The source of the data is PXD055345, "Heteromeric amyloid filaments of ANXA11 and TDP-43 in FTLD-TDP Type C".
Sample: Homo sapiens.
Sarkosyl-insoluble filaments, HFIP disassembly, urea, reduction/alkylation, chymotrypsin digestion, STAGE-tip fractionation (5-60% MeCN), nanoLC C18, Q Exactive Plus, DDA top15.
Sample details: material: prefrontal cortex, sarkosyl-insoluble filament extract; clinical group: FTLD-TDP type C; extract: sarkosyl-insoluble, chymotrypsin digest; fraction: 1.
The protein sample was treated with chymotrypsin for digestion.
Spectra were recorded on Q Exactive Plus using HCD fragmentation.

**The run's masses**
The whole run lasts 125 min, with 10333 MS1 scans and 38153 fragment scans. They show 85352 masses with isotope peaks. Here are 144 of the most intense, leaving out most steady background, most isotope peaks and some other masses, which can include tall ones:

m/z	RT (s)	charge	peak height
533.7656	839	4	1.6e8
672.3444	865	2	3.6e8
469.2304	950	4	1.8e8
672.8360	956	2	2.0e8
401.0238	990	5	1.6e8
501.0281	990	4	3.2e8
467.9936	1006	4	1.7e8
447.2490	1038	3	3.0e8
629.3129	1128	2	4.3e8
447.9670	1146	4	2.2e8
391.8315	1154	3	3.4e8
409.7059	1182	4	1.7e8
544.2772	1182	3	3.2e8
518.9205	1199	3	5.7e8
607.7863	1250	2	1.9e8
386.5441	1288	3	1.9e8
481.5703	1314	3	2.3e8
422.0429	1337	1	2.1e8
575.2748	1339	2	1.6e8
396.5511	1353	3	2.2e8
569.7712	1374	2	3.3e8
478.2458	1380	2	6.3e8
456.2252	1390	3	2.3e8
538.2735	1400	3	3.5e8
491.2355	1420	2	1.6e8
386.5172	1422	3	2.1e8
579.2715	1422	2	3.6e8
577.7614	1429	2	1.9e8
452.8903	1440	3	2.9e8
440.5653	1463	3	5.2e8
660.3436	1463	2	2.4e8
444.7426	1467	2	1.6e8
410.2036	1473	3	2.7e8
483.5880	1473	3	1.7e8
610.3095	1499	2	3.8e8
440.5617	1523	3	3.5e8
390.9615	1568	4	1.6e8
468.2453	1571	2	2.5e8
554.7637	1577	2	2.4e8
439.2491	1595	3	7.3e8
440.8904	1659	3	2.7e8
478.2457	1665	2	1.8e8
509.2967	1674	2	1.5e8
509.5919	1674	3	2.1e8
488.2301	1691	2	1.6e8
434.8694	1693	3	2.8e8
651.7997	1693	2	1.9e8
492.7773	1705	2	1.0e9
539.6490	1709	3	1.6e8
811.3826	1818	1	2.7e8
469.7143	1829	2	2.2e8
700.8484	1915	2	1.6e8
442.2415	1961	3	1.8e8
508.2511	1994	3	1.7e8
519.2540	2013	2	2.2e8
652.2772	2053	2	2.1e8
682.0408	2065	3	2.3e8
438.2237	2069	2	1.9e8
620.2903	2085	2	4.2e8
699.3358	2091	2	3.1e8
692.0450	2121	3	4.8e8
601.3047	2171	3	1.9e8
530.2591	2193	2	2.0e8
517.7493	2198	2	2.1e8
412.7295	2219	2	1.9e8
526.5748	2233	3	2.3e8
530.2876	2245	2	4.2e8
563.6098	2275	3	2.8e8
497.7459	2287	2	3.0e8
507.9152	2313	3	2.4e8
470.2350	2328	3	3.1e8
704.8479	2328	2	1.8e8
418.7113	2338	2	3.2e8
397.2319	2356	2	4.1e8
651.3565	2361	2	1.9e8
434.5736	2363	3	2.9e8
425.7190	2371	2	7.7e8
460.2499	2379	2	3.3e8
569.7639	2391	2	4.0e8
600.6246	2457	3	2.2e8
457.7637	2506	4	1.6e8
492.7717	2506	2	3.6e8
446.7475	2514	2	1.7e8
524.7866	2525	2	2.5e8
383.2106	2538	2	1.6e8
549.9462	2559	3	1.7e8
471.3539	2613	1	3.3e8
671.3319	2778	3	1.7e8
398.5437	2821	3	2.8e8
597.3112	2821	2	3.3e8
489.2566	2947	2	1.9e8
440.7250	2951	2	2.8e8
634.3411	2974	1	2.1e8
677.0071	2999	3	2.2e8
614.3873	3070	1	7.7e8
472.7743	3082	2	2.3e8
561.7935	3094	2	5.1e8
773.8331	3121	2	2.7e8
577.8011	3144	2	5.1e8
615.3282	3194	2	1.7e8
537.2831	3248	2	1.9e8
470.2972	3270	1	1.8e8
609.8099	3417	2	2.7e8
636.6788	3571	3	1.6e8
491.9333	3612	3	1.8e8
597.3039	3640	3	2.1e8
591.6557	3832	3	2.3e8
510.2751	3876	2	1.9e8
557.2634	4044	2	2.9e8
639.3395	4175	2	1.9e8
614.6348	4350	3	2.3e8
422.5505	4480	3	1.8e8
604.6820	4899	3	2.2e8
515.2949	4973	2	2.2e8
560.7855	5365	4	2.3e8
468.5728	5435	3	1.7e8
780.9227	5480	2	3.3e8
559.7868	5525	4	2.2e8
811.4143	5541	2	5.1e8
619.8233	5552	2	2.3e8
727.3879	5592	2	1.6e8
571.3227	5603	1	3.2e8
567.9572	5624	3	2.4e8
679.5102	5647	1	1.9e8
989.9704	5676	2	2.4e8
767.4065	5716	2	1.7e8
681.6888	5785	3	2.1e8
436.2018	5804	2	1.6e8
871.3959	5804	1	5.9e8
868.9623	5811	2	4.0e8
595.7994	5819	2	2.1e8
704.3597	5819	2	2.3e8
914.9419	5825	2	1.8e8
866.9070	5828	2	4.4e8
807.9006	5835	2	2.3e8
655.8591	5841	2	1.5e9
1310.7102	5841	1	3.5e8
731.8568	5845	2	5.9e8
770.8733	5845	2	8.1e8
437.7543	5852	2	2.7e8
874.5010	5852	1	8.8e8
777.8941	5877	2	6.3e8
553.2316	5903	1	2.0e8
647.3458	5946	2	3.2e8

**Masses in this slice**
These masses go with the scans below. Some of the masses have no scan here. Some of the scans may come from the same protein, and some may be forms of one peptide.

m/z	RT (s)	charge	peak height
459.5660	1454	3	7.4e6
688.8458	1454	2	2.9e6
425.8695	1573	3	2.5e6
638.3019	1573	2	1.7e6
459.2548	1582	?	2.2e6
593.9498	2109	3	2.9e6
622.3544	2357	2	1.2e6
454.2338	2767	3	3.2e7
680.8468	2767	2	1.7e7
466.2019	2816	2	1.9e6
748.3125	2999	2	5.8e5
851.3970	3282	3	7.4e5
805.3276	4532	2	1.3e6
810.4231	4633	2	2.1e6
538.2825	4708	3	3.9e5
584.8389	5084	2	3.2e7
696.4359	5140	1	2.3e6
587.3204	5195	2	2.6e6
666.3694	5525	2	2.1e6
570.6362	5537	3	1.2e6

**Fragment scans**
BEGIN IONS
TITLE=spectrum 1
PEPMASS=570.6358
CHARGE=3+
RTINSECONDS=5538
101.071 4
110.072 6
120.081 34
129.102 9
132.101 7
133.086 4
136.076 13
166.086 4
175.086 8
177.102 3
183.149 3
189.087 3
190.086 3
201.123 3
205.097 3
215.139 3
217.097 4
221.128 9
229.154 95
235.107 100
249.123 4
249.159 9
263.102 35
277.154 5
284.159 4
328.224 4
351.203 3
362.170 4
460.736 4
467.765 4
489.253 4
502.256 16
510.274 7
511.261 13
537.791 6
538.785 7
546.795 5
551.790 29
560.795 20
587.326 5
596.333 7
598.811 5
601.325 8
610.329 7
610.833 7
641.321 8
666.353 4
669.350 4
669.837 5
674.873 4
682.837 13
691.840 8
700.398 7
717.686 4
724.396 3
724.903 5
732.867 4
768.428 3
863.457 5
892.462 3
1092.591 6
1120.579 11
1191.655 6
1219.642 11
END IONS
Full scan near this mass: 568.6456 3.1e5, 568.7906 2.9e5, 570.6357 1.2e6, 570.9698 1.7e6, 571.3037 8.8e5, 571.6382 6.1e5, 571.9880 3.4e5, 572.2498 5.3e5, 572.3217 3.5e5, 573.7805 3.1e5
Peak assignments:
y1	132.101
y2	229.154
y3	328.224
y13²⁺	674.873
y14²⁺	724.396
b2	263.102
b3	362.170
b12²⁺	641.321
b13²⁺	691.840
y13-NH3²⁺	666.353
b13-H2O²⁺	682.837
b14-NH3²⁺	732.867
a2	235.107
internal TV	201.123
immonium H	110.072
immonium F	120.081
y14²⁺ isotope	724.903
Peptide: DFVGNIRLDGHGTVPL, probability 90%

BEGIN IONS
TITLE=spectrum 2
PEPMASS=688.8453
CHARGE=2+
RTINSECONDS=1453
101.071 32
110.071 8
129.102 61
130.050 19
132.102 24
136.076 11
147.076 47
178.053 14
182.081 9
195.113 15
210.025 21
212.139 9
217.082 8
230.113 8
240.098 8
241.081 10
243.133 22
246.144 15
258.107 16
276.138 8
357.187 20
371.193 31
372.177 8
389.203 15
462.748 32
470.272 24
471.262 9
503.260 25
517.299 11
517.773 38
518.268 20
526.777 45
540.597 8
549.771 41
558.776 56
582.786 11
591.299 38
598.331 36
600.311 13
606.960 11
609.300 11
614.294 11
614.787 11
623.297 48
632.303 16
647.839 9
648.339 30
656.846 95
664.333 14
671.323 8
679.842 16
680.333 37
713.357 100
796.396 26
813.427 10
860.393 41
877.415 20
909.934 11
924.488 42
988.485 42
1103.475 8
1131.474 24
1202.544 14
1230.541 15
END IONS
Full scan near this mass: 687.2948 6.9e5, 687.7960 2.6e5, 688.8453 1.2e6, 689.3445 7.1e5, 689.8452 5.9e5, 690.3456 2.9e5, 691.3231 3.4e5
Peak assignments:
y1	132.102
y3	389.203
y4	517.299
y5	664.333
b3	357.187
b4	470.272
b5	598.331
b6	713.357
b7	860.393
b8	988.485
b9²⁺	558.776
b10²⁺	623.297
y2-H2O	243.133
y3-H2O	371.193
y3-NH3	372.177
b7-CH4SO	796.396
b8-CH4SO	924.488
b9-H2O²⁺	549.771
b10-H2O²⁺	614.294
b10-NH3²⁺	614.787
p-CH4SO²⁺	656.846
p-H2O²⁺	679.842
p-NH3²⁺	680.333
internal QE-CO	230.113
internal QE-H2O	240.098
internal QE	258.107
internal M[Oxidation]K	276.138
immonium Q	101.071
Peptide: RAEIQDM[Oxidation]KQEL, probability 99%

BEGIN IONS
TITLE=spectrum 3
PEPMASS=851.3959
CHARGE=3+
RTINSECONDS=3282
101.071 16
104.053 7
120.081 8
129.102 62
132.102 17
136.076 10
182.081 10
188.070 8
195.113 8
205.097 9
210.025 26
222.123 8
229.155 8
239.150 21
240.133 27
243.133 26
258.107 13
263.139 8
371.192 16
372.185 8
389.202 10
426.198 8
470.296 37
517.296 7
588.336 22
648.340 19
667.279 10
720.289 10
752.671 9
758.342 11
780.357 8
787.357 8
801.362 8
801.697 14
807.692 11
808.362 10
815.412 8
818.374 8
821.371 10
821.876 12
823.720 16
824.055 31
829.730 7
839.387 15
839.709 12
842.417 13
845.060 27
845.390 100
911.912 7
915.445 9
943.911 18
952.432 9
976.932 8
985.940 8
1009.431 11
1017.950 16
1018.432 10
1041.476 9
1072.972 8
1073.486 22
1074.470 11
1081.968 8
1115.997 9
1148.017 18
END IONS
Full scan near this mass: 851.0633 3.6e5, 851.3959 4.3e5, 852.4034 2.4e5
Peak assignments:
y1	132.102
y3	389.202
y4	517.296
y5	648.340
y19²⁺	1148.017
b3	372.185
b16²⁺	952.432
b17²⁺	1017.950
y2-H2O	243.133
y3-H2O	371.192
y18-NH3²⁺	1081.968
b2-H2O	239.150
b2-NH3	240.133
b2-H2O²⁺	120.081
b4-NH3	426.198
b14-H2O²⁺	821.876
b16-NH3²⁺	943.911
b17-NH3²⁺	1009.431
b18-H2O²⁺	1072.972
b18-NH3²⁺	1073.486
a1	101.071
p-CH4SO³⁺	829.730
p-H2O³⁺	845.060
p-NH3³⁺	845.390
internal EQ	258.107
immonium M	104.053
Peptide: QKDAEQESQM[Oxidation]RAEIQDMKQEL picked at isotope +1, probability 90%

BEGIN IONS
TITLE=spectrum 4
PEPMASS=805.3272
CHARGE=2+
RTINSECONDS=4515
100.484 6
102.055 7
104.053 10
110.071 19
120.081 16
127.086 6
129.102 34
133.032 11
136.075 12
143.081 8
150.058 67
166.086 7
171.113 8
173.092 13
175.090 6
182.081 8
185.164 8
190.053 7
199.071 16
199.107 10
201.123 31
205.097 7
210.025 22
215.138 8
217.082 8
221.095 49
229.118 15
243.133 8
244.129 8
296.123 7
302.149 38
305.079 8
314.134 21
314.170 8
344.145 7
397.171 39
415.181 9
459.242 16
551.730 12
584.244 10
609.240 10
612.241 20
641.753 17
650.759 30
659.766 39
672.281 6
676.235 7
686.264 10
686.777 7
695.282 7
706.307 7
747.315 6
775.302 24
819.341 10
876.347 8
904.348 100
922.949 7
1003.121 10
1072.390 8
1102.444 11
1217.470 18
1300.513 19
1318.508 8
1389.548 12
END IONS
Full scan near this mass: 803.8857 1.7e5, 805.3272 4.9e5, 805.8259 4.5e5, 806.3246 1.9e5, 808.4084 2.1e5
Peak assignments:
y1	150.058
y2	221.095
y7	706.307
b2	229.118
b3	344.145
b5	612.241
b6	775.302
b7	904.348
b9	1102.444
b9²⁺	551.730
b10	1217.470
b10²⁺	609.240
b11	1318.508
b11²⁺	659.766
b12	1389.548
b12²⁺	695.282
b11-H2O	1300.513
b11-H2O²⁺	650.759
a2	201.123
a5	584.244
a6	747.315
a7	876.347
internal AA	143.081
internal PT-CO	171.113
internal TA	173.092
internal TD-H2O	199.071
internal PT	199.107
internal TD	217.082
internal TAA	244.129
internal PTD-H2O	296.123
internal PTD	314.134
internal PTDT	415.181
immonium E	102.055
immonium M	104.053
immonium H	110.071
immonium Y	136.075
Peptide: DLDMHYEPTDTAAM, probability 99%

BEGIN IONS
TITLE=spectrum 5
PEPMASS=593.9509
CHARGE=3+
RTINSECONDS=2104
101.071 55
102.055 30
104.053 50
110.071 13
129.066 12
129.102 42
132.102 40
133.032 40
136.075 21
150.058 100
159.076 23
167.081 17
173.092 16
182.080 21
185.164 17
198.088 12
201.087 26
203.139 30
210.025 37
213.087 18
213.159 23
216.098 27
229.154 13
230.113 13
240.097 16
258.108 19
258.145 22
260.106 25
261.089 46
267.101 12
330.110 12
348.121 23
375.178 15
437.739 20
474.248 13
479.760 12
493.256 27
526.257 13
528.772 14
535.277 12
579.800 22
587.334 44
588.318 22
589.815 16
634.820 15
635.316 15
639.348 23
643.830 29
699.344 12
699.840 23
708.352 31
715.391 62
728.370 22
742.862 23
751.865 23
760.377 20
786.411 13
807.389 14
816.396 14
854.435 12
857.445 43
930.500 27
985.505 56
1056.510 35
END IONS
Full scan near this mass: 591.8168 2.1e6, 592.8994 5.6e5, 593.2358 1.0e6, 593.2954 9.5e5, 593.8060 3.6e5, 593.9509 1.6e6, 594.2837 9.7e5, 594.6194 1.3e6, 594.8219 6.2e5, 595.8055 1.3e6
Peak assignments:
y1	150.058
b3	375.178
b4	474.248
b5	587.334
b6	715.391
b8²⁺	479.760
b10²⁺	579.800
b11²⁺	643.830
b12²⁺	708.352
b13²⁺	751.865
y2-H2O	260.106
y2-NH3	261.089
y3-NH3	348.121
y14-NH3²⁺	816.396
b11-H2O²⁺	634.820
b11-NH3²⁺	635.316
b12-H2O²⁺	699.344
b12-NH3²⁺	699.840
b13-H2O²⁺	742.862
b14-NH3²⁺	807.389
immonium Q	101.071
immonium E	102.055
immonium M	104.053
Peptide: MSRVLQKDAEQESQM, probability 99%

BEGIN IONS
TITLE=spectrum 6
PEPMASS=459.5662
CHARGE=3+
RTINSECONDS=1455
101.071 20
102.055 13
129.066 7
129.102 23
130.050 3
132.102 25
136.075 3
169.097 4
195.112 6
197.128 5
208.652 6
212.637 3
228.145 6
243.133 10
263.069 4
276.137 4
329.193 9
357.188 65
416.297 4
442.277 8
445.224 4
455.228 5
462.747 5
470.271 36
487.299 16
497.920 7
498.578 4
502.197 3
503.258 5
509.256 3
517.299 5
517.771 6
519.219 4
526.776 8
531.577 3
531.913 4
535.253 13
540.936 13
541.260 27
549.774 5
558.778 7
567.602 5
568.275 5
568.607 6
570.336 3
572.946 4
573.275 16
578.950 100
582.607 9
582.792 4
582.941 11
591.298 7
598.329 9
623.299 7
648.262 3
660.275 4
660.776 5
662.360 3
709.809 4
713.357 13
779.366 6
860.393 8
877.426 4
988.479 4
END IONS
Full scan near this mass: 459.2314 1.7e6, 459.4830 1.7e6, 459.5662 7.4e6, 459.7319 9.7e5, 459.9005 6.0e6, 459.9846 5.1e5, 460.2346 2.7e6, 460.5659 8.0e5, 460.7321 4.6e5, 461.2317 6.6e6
Same neutral mass as scan 2, at another charge and at about the same time. Recurring here: that scan's b5, b6, b7, b8, b9²⁺, b10²⁺, y1 and y4.
Peak assignments:
y1	132.102
y4	517.299
y6	779.366
b2	228.145
b3	357.188
b4	470.271
b5	598.329
b6	713.357
b7	860.393
b8	988.479
b9²⁺	558.778
b10²⁺	623.299
y2-H2O	243.133
b9-H2O²⁺	549.774
a3	329.193
a4	442.277
a5	570.336
internal QDM[Oxidation]K	519.219
immonium Q	101.071
immonium E	102.055
Peptide: RAEIQDM[Oxidation]KQEL, probability 99%

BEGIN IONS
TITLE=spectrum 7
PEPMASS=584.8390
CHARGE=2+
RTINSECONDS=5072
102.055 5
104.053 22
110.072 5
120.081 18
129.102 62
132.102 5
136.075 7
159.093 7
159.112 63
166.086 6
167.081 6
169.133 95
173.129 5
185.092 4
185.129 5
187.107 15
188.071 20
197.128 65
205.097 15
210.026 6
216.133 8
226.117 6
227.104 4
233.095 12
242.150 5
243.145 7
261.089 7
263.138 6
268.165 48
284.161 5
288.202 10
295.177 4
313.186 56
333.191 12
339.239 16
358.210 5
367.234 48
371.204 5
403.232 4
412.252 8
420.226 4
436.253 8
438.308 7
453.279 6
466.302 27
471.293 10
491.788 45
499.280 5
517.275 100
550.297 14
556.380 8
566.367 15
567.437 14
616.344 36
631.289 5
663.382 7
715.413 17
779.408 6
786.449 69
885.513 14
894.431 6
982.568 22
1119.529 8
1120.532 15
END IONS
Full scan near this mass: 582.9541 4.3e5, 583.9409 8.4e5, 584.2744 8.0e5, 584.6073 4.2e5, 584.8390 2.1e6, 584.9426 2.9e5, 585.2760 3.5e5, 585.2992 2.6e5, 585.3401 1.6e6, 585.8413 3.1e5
Peak assignments:
y1	205.097
y2	333.191
y3	420.226
y4	517.275
y5	616.344
y6	715.413
y6²⁺	358.210
y7	786.449
y8	885.513
y9	982.568
y9²⁺	491.788
b2	187.107
b3	284.161
b5-H2O	436.253
a2	159.112
internal PVA	268.165
internal PSK-H2O	295.177
internal PSK	313.186
internal VPVA	367.234
internal VPSK	412.252
internal PVAVV	466.302
immonium W	159.093
Peptide: SVPVAVVPSKW, probability 99%

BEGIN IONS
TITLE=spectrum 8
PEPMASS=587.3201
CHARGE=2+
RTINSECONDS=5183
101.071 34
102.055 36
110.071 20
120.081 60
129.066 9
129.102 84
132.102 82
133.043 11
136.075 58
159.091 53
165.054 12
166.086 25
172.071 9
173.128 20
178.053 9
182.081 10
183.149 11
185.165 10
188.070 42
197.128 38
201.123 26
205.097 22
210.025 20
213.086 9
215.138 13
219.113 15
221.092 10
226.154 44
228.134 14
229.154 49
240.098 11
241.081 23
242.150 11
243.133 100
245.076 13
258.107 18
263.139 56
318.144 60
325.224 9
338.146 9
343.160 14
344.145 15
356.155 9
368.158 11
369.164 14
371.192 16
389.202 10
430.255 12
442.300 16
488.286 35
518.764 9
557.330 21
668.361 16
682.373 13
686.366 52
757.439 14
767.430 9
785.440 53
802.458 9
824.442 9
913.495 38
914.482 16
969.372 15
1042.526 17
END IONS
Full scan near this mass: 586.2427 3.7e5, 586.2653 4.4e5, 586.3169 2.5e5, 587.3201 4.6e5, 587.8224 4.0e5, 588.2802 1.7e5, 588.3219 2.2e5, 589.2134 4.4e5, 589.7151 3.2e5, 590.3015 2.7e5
Peak assignments:
y1	132.102
y3	389.202
b4	442.300
b5	557.330
b6	686.366
b7	785.440
b8	913.495
b9	1042.526
y2-H2O	243.133
y3-H2O	371.192
b3-H2O	325.224
b6-H2O	668.361
b7-H2O	767.430
a7	757.439
internal VDE	344.145
immonium Q	101.071
immonium E	102.055
Peptide: KTLVDEVQEL, probability 99%

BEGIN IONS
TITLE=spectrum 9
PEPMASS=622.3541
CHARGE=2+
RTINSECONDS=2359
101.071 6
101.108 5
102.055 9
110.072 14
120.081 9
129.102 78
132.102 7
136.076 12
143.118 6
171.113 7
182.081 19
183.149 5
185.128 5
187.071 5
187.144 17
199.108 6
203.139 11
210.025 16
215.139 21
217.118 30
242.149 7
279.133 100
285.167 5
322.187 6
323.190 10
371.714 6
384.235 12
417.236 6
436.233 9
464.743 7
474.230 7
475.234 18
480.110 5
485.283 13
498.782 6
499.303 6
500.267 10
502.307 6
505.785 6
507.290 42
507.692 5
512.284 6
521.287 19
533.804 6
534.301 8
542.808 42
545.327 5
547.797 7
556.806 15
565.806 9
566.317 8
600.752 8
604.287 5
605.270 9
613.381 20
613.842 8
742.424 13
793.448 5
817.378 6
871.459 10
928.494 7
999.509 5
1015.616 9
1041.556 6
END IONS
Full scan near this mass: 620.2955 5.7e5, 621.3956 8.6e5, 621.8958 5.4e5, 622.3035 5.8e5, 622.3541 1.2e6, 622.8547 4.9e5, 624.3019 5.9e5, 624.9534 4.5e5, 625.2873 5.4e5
Peak assignments:
y1	132.102
y2	203.139
b2	285.167
b3	384.235
b4	485.283
b5	613.381
b6	742.424
b6²⁺	371.714
b7	871.459
b7²⁺	436.233
b8	928.494
b8²⁺	464.743
b9	1041.556
b9²⁺	521.287
b10²⁺	556.806
y2-H2O	185.128
b9-H2O²⁺	512.284
b10-H2O²⁺	547.797
p-NH3²⁺	613.842
internal GLA	242.149
immonium Q	101.071
immonium K	101.108
immonium E	102.055
Peptide: RQVTKEEGLAL, probability 99%

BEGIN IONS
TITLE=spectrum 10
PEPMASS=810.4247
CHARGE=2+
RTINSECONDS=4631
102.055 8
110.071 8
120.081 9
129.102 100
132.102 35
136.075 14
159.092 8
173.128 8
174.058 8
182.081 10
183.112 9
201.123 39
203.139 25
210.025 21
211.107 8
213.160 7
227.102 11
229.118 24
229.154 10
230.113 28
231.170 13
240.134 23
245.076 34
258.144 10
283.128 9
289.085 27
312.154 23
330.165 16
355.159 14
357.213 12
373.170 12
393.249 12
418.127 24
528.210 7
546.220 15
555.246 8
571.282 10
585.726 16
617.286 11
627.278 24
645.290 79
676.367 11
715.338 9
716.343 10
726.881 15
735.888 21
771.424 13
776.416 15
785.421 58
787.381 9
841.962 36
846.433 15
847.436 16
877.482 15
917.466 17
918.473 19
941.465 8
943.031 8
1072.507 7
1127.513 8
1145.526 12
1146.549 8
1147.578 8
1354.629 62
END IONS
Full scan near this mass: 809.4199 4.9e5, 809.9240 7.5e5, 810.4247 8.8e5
Peak assignments: none made
Peptide: no peptide assigned

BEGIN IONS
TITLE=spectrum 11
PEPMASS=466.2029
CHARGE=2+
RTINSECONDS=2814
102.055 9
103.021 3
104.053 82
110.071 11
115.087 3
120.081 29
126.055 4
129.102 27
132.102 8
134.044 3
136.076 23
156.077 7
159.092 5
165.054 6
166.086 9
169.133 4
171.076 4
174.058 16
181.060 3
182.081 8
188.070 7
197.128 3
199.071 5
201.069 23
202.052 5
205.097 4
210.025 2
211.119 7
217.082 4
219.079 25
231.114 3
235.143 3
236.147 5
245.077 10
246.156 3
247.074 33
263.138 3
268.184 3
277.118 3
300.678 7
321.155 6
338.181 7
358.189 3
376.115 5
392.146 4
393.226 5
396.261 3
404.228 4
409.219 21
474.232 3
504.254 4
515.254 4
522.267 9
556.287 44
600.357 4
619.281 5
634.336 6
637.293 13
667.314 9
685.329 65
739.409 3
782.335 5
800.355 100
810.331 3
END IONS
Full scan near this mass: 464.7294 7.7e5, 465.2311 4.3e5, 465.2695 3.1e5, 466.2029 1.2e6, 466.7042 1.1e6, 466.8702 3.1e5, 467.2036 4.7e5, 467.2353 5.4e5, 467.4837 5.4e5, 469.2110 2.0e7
Peak assignments:
y1	182.081
y2	338.181
y3	409.219
y4	556.287
y5	685.329
y6	800.355
b2	247.074
b3	376.115
y2-NH3	321.155
y5-H2O	667.314
a2	219.079
internal DE-CO	217.082
internal DE	245.077
internal EF	277.118
internal DEF	392.146
internal EFAR	504.254
immonium E	102.055
immonium M	104.053
immonium F	120.081
immonium Y	136.076
Peptide: MDEFARY, probability 99%

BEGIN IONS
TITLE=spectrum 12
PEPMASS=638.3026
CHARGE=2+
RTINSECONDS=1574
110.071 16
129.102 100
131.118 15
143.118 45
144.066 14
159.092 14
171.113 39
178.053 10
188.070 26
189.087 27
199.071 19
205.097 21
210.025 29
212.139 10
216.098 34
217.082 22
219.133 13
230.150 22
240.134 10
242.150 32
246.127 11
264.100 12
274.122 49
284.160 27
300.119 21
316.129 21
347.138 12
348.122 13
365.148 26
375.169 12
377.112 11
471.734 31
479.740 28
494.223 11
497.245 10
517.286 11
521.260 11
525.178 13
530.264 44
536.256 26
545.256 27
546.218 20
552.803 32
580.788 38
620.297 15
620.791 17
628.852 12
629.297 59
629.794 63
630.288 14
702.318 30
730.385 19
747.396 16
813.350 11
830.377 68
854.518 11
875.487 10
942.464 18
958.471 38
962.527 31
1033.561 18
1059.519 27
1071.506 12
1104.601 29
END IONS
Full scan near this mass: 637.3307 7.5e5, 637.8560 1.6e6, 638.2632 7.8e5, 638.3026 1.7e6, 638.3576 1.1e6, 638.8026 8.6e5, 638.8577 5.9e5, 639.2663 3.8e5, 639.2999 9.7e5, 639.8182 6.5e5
Peak assignments:
y1	205.097
y4	546.218
y5	702.318
y6	830.377
y7	958.471
y7²⁺	479.740
y8	1059.519
y8²⁺	530.264
y9²⁺	580.788
b2	217.082
b6	730.385
b8	942.464
b8²⁺	471.734
b9	1071.506
b9²⁺	536.256
y2-H2O	316.129
y6-NH3	813.350
y8-H2O²⁺	521.260
b2-H2O	199.071
b3-H2O	300.119
a2	189.087
p-H2O²⁺	629.297
internal TK-H2O	212.139
internal TK	230.150
internal QRPD	497.245
immonium W	159.092
p-H2O²⁺ isotope	629.794
Peptide: DTTKQRPDEW, probability 99%

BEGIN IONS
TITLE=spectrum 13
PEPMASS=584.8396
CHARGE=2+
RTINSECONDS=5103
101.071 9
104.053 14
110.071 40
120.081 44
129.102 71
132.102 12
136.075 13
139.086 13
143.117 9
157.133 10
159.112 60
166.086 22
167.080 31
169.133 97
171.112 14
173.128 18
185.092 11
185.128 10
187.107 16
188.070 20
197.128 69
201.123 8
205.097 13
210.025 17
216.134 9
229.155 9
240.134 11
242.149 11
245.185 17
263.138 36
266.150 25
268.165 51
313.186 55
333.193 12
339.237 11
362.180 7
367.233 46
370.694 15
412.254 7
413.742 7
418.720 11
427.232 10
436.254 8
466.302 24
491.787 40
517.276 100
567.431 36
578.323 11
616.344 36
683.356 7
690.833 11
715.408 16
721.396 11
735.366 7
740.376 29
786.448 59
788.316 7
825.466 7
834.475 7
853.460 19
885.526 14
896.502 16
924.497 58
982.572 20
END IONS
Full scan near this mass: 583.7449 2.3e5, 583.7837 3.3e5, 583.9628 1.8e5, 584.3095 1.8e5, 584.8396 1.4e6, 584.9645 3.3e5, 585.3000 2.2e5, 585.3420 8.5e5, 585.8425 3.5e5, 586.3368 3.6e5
The same precursor as scan 7. Shared peaks include that scan's y2, y4, y5, y6, y7, y8, y9 and y9²⁺.
Peak assignments:
y1	205.097
y2	333.193
y4	517.276
y5	616.344
y6	715.408
y7	786.448
y8	885.526
y9	982.572
y9²⁺	491.787
b2	187.107
b3-H2O	266.150
b5-H2O	436.254
a2	159.112
internal PVA	268.165
internal PSK	313.186
internal VPVA	367.233
internal VPSK	412.254
internal PVAVV	466.302
Peptide: SVPVAVVPSKW, probability 99%

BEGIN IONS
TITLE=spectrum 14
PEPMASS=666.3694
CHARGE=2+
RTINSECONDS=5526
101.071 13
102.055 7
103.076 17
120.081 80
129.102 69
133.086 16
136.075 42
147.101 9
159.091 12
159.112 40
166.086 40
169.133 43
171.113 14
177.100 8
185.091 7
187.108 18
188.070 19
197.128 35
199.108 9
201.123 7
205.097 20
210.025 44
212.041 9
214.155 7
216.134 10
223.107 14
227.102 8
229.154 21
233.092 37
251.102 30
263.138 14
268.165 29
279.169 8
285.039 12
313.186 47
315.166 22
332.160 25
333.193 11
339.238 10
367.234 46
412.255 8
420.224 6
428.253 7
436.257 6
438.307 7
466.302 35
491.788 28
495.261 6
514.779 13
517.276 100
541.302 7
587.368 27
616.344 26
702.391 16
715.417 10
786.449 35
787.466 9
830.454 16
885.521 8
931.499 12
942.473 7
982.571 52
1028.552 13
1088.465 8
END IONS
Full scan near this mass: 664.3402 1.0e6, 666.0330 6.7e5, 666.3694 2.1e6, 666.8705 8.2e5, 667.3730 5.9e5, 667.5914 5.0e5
Relative to scan 13, the neutral mass is about 163.06 Da heavier. Shared peaks include scan 13's y2, y4, y5, y6, y7, y8, y9 and y9²⁺.
Peak assignments:
y1	205.097
y2	333.193
y3	420.224
y4	517.276
y5	616.344
y6	715.417
y7	786.449
y8	885.521
y9	982.571
y9²⁺	491.788
b2	251.102
b2-H2O	233.092
b3-H2O	332.160
a2	223.107
internal PVA	268.165
internal PSK	313.186
internal VPVA	367.234
internal VPSK	412.255
internal PVAVV	466.302
immonium Y	136.075
immonium W	159.091
Peptide: YSVPVAVVPSKW, probability 99%

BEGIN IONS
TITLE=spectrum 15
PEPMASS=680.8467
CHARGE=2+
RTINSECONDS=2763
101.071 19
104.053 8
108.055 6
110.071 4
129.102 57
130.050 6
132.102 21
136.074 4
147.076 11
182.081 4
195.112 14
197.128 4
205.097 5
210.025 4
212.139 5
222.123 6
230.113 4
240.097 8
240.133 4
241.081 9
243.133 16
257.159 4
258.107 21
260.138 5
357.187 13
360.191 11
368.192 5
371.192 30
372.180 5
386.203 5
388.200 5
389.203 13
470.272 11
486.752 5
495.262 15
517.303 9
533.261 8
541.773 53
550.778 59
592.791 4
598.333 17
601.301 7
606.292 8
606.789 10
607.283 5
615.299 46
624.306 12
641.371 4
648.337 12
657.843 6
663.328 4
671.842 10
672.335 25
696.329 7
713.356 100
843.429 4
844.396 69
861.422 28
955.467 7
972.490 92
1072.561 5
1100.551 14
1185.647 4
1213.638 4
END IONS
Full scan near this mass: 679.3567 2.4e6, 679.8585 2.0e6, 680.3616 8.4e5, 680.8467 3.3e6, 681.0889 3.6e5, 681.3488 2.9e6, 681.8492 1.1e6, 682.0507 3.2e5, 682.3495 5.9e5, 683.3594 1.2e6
Relative to scan 2, this peptide measures about 16.00 Da lighter. Recurring here: scan 2's b3, b4, b5, b6, y1 and y3. Moved by the same mass, divided by the ion's charge: that scan's b7 to 844.396, b8 to 972.490, b9²⁺ to 550.778, b10²⁺ to 615.299, y5 to 648.337.
Peak assignments:
y1	132.102
y3	389.203
y5	648.337
b3	357.187
b4	470.272
b5	598.333
b6	713.356
b7	844.396
b8	972.490
b8²⁺	486.752
b9	1100.551
b9²⁺	550.778
b10²⁺	615.299
y2-H2O	243.133
y3-H2O	371.192
y3-NH3	372.180
b6-NH3	696.329
b8-NH3	955.467
b9-H2O²⁺	541.773
b10-H2O²⁺	606.292
b10-NH3²⁺	606.789
a9	1072.561
p-H2O²⁺	671.842
p-NH3²⁺	672.335
internal QE-CO	230.113
internal QE-H2O	240.097
internal KQ	257.159
internal QE	258.107
internal KQE-H2O	368.192
internal KQE	386.203
internal MKQ	388.200
immonium Q	101.071
immonium M	104.053
Peptide: RAEIQDMKQEL, probability 99%

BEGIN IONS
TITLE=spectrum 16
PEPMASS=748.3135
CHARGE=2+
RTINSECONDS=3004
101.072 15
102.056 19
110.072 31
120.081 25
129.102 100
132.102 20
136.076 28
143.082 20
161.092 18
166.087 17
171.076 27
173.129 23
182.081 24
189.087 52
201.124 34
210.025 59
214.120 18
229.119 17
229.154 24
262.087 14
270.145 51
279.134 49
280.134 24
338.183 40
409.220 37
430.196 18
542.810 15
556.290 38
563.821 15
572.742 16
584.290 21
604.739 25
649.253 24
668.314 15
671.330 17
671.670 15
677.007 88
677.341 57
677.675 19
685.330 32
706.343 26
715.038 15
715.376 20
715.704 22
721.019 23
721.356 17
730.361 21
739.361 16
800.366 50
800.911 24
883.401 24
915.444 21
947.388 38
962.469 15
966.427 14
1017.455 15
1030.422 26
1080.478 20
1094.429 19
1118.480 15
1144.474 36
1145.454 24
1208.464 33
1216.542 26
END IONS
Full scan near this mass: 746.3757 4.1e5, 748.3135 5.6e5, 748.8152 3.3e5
Against scan 11, the neutral mass is about 564.22 Da heavier. Shared peaks include that scan's y1, y2, y3, y4 and y5.
Peak assignments:
y1	182.081
y2	338.183
y3	409.220
y4	556.290
y5	685.330
y7	947.388
y8	1094.429
y9	1208.464
y9²⁺	604.739
b2	189.087
y7-CH4SO	883.401
y9-CH4SO	1144.474
y9-CH4SO²⁺	572.742
b2-H2O	171.076
b3-H2O	270.145
a2	161.092
immonium E	102.056
immonium F	120.081
immonium Y	136.076
Peptide: STVNM[Oxidation]M[Oxidation]DEFARY, probability 99%

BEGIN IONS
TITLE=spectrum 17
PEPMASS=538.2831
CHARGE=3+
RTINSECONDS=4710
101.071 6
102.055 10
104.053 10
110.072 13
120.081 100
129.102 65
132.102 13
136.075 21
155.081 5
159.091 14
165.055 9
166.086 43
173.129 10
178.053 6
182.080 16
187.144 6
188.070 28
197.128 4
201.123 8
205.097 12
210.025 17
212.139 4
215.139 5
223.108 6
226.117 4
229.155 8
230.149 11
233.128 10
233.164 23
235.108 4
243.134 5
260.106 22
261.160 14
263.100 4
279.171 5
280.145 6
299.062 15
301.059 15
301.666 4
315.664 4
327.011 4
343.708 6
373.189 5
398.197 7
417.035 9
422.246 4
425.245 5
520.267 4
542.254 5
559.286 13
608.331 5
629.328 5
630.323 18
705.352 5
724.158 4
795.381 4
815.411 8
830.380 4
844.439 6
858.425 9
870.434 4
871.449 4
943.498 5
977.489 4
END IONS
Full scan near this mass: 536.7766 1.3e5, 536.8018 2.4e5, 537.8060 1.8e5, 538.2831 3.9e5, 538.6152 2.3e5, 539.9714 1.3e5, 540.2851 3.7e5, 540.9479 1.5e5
Peak assignments:
y1	166.086
y3²⁺	197.128
y5	608.331
y7	870.434
b2	230.149
b5	559.286
b5²⁺	280.145
b6	630.323
b6²⁺	315.664
b8	858.425
b2-H2O	212.139
b5-NH3	542.254
immonium Q	101.071
immonium F	120.081
Peptide: KTSQNALDFNTKVF, probability 99%

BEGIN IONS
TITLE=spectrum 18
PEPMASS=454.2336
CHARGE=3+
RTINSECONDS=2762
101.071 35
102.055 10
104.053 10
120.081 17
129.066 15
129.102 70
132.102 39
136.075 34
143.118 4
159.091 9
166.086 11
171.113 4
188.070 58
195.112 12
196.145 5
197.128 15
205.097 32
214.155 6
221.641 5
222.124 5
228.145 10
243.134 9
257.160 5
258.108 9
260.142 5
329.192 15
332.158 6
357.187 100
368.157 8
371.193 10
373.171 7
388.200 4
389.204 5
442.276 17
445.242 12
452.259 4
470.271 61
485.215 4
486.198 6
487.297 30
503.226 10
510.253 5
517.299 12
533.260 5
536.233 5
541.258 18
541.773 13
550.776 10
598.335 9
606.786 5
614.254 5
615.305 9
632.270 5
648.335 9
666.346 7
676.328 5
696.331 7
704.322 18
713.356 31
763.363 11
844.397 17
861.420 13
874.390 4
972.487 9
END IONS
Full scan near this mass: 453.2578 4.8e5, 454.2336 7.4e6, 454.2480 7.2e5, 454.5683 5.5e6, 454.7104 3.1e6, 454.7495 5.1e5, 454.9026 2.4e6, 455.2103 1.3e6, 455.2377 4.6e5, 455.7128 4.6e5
The same neutral mass as scan 15, in a different charge state and at about the same time. Recurring here: scan 15's b6, b7, b8, b9²⁺, b10²⁺, y1, y3 and y5.
Peak assignments:
y1	132.102
y3	389.204
y4	517.299
y5	648.335
y6	763.363
b2	228.145
b3	357.187
b4	470.271
b5	598.335
b6	713.356
b7	844.397
b8	972.487
b9²⁺	550.776
b10²⁺	615.305
y2-H2O	243.134
y3-H2O	371.193
y7-NH3	874.390
b4-H2O	452.259
b6-NH3	696.331
b9-H2O²⁺	541.773
b10-NH3²⁺	606.786
a3	329.192
a4	442.276
internal KQ	257.160
internal QE	258.108
internal MK	260.142
internal MKQ	388.200
internal QDMK	503.226
immonium Q	101.071
immonium E	102.055
immonium M	104.053
Peptide: RAEIQDMKQEL, probability 99%

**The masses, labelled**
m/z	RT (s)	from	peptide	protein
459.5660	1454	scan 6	RAEIQDM[Oxidation]KQEL	GET1
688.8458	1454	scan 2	RAEIQDM[Oxidation]KQEL	GET1
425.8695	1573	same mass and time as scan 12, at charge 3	DTTKQRPDEW	ATP8A1
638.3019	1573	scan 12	DTTKQRPDEW	ATP8A1
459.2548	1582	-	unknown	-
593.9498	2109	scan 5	MSRVLQKDAEQESQM	GET1
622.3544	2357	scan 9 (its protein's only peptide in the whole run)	RQVTKEEGLAL	RIT1 (rests on one peptide)
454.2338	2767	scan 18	RAEIQDMKQEL	GET1
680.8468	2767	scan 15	RAEIQDMKQEL	GET1
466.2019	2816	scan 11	MDEFARY	GET1
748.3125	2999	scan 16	STVNM[Oxidation]M[Oxidation]DEFARY	GET1
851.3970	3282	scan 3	QKDAEQESQM[Oxidation]RAEIQDMKQEL picked at isotope +1	GET1
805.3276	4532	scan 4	DLDMHYEPTDTAAM	ATP8A1
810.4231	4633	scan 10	unknown	-
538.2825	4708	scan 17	KTSQNALDFNTKVF	ATP8A1
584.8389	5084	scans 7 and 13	SVPVAVVPSKW	GET1
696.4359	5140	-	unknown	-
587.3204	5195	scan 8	KTLVDEVQEL	ATP8A1
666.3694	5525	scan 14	YSVPVAVVPSKW	GET1
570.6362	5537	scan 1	DFVGNIRLDGHGTVPL	ATP8A1

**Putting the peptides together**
- Scans 1, 4, 8, 12 and 17: 5 peptides of Phospholipid-transporting ATPase IA (ATP8A1, Q9Y2Q0). These scans cover residues 230-245, 377-390, 928-941, 1078-1087 and 1155-1164 of its 1164 residues.
- Scans 2, 3, 5, 6, 7, 11, 13, 14, 15, 16 and 18: 7 peptides of Guided entry of tail-anchored proteins factor 1 (GET1, O00258). These scans cover residues 35-72 and 124-135 of its 174 residues.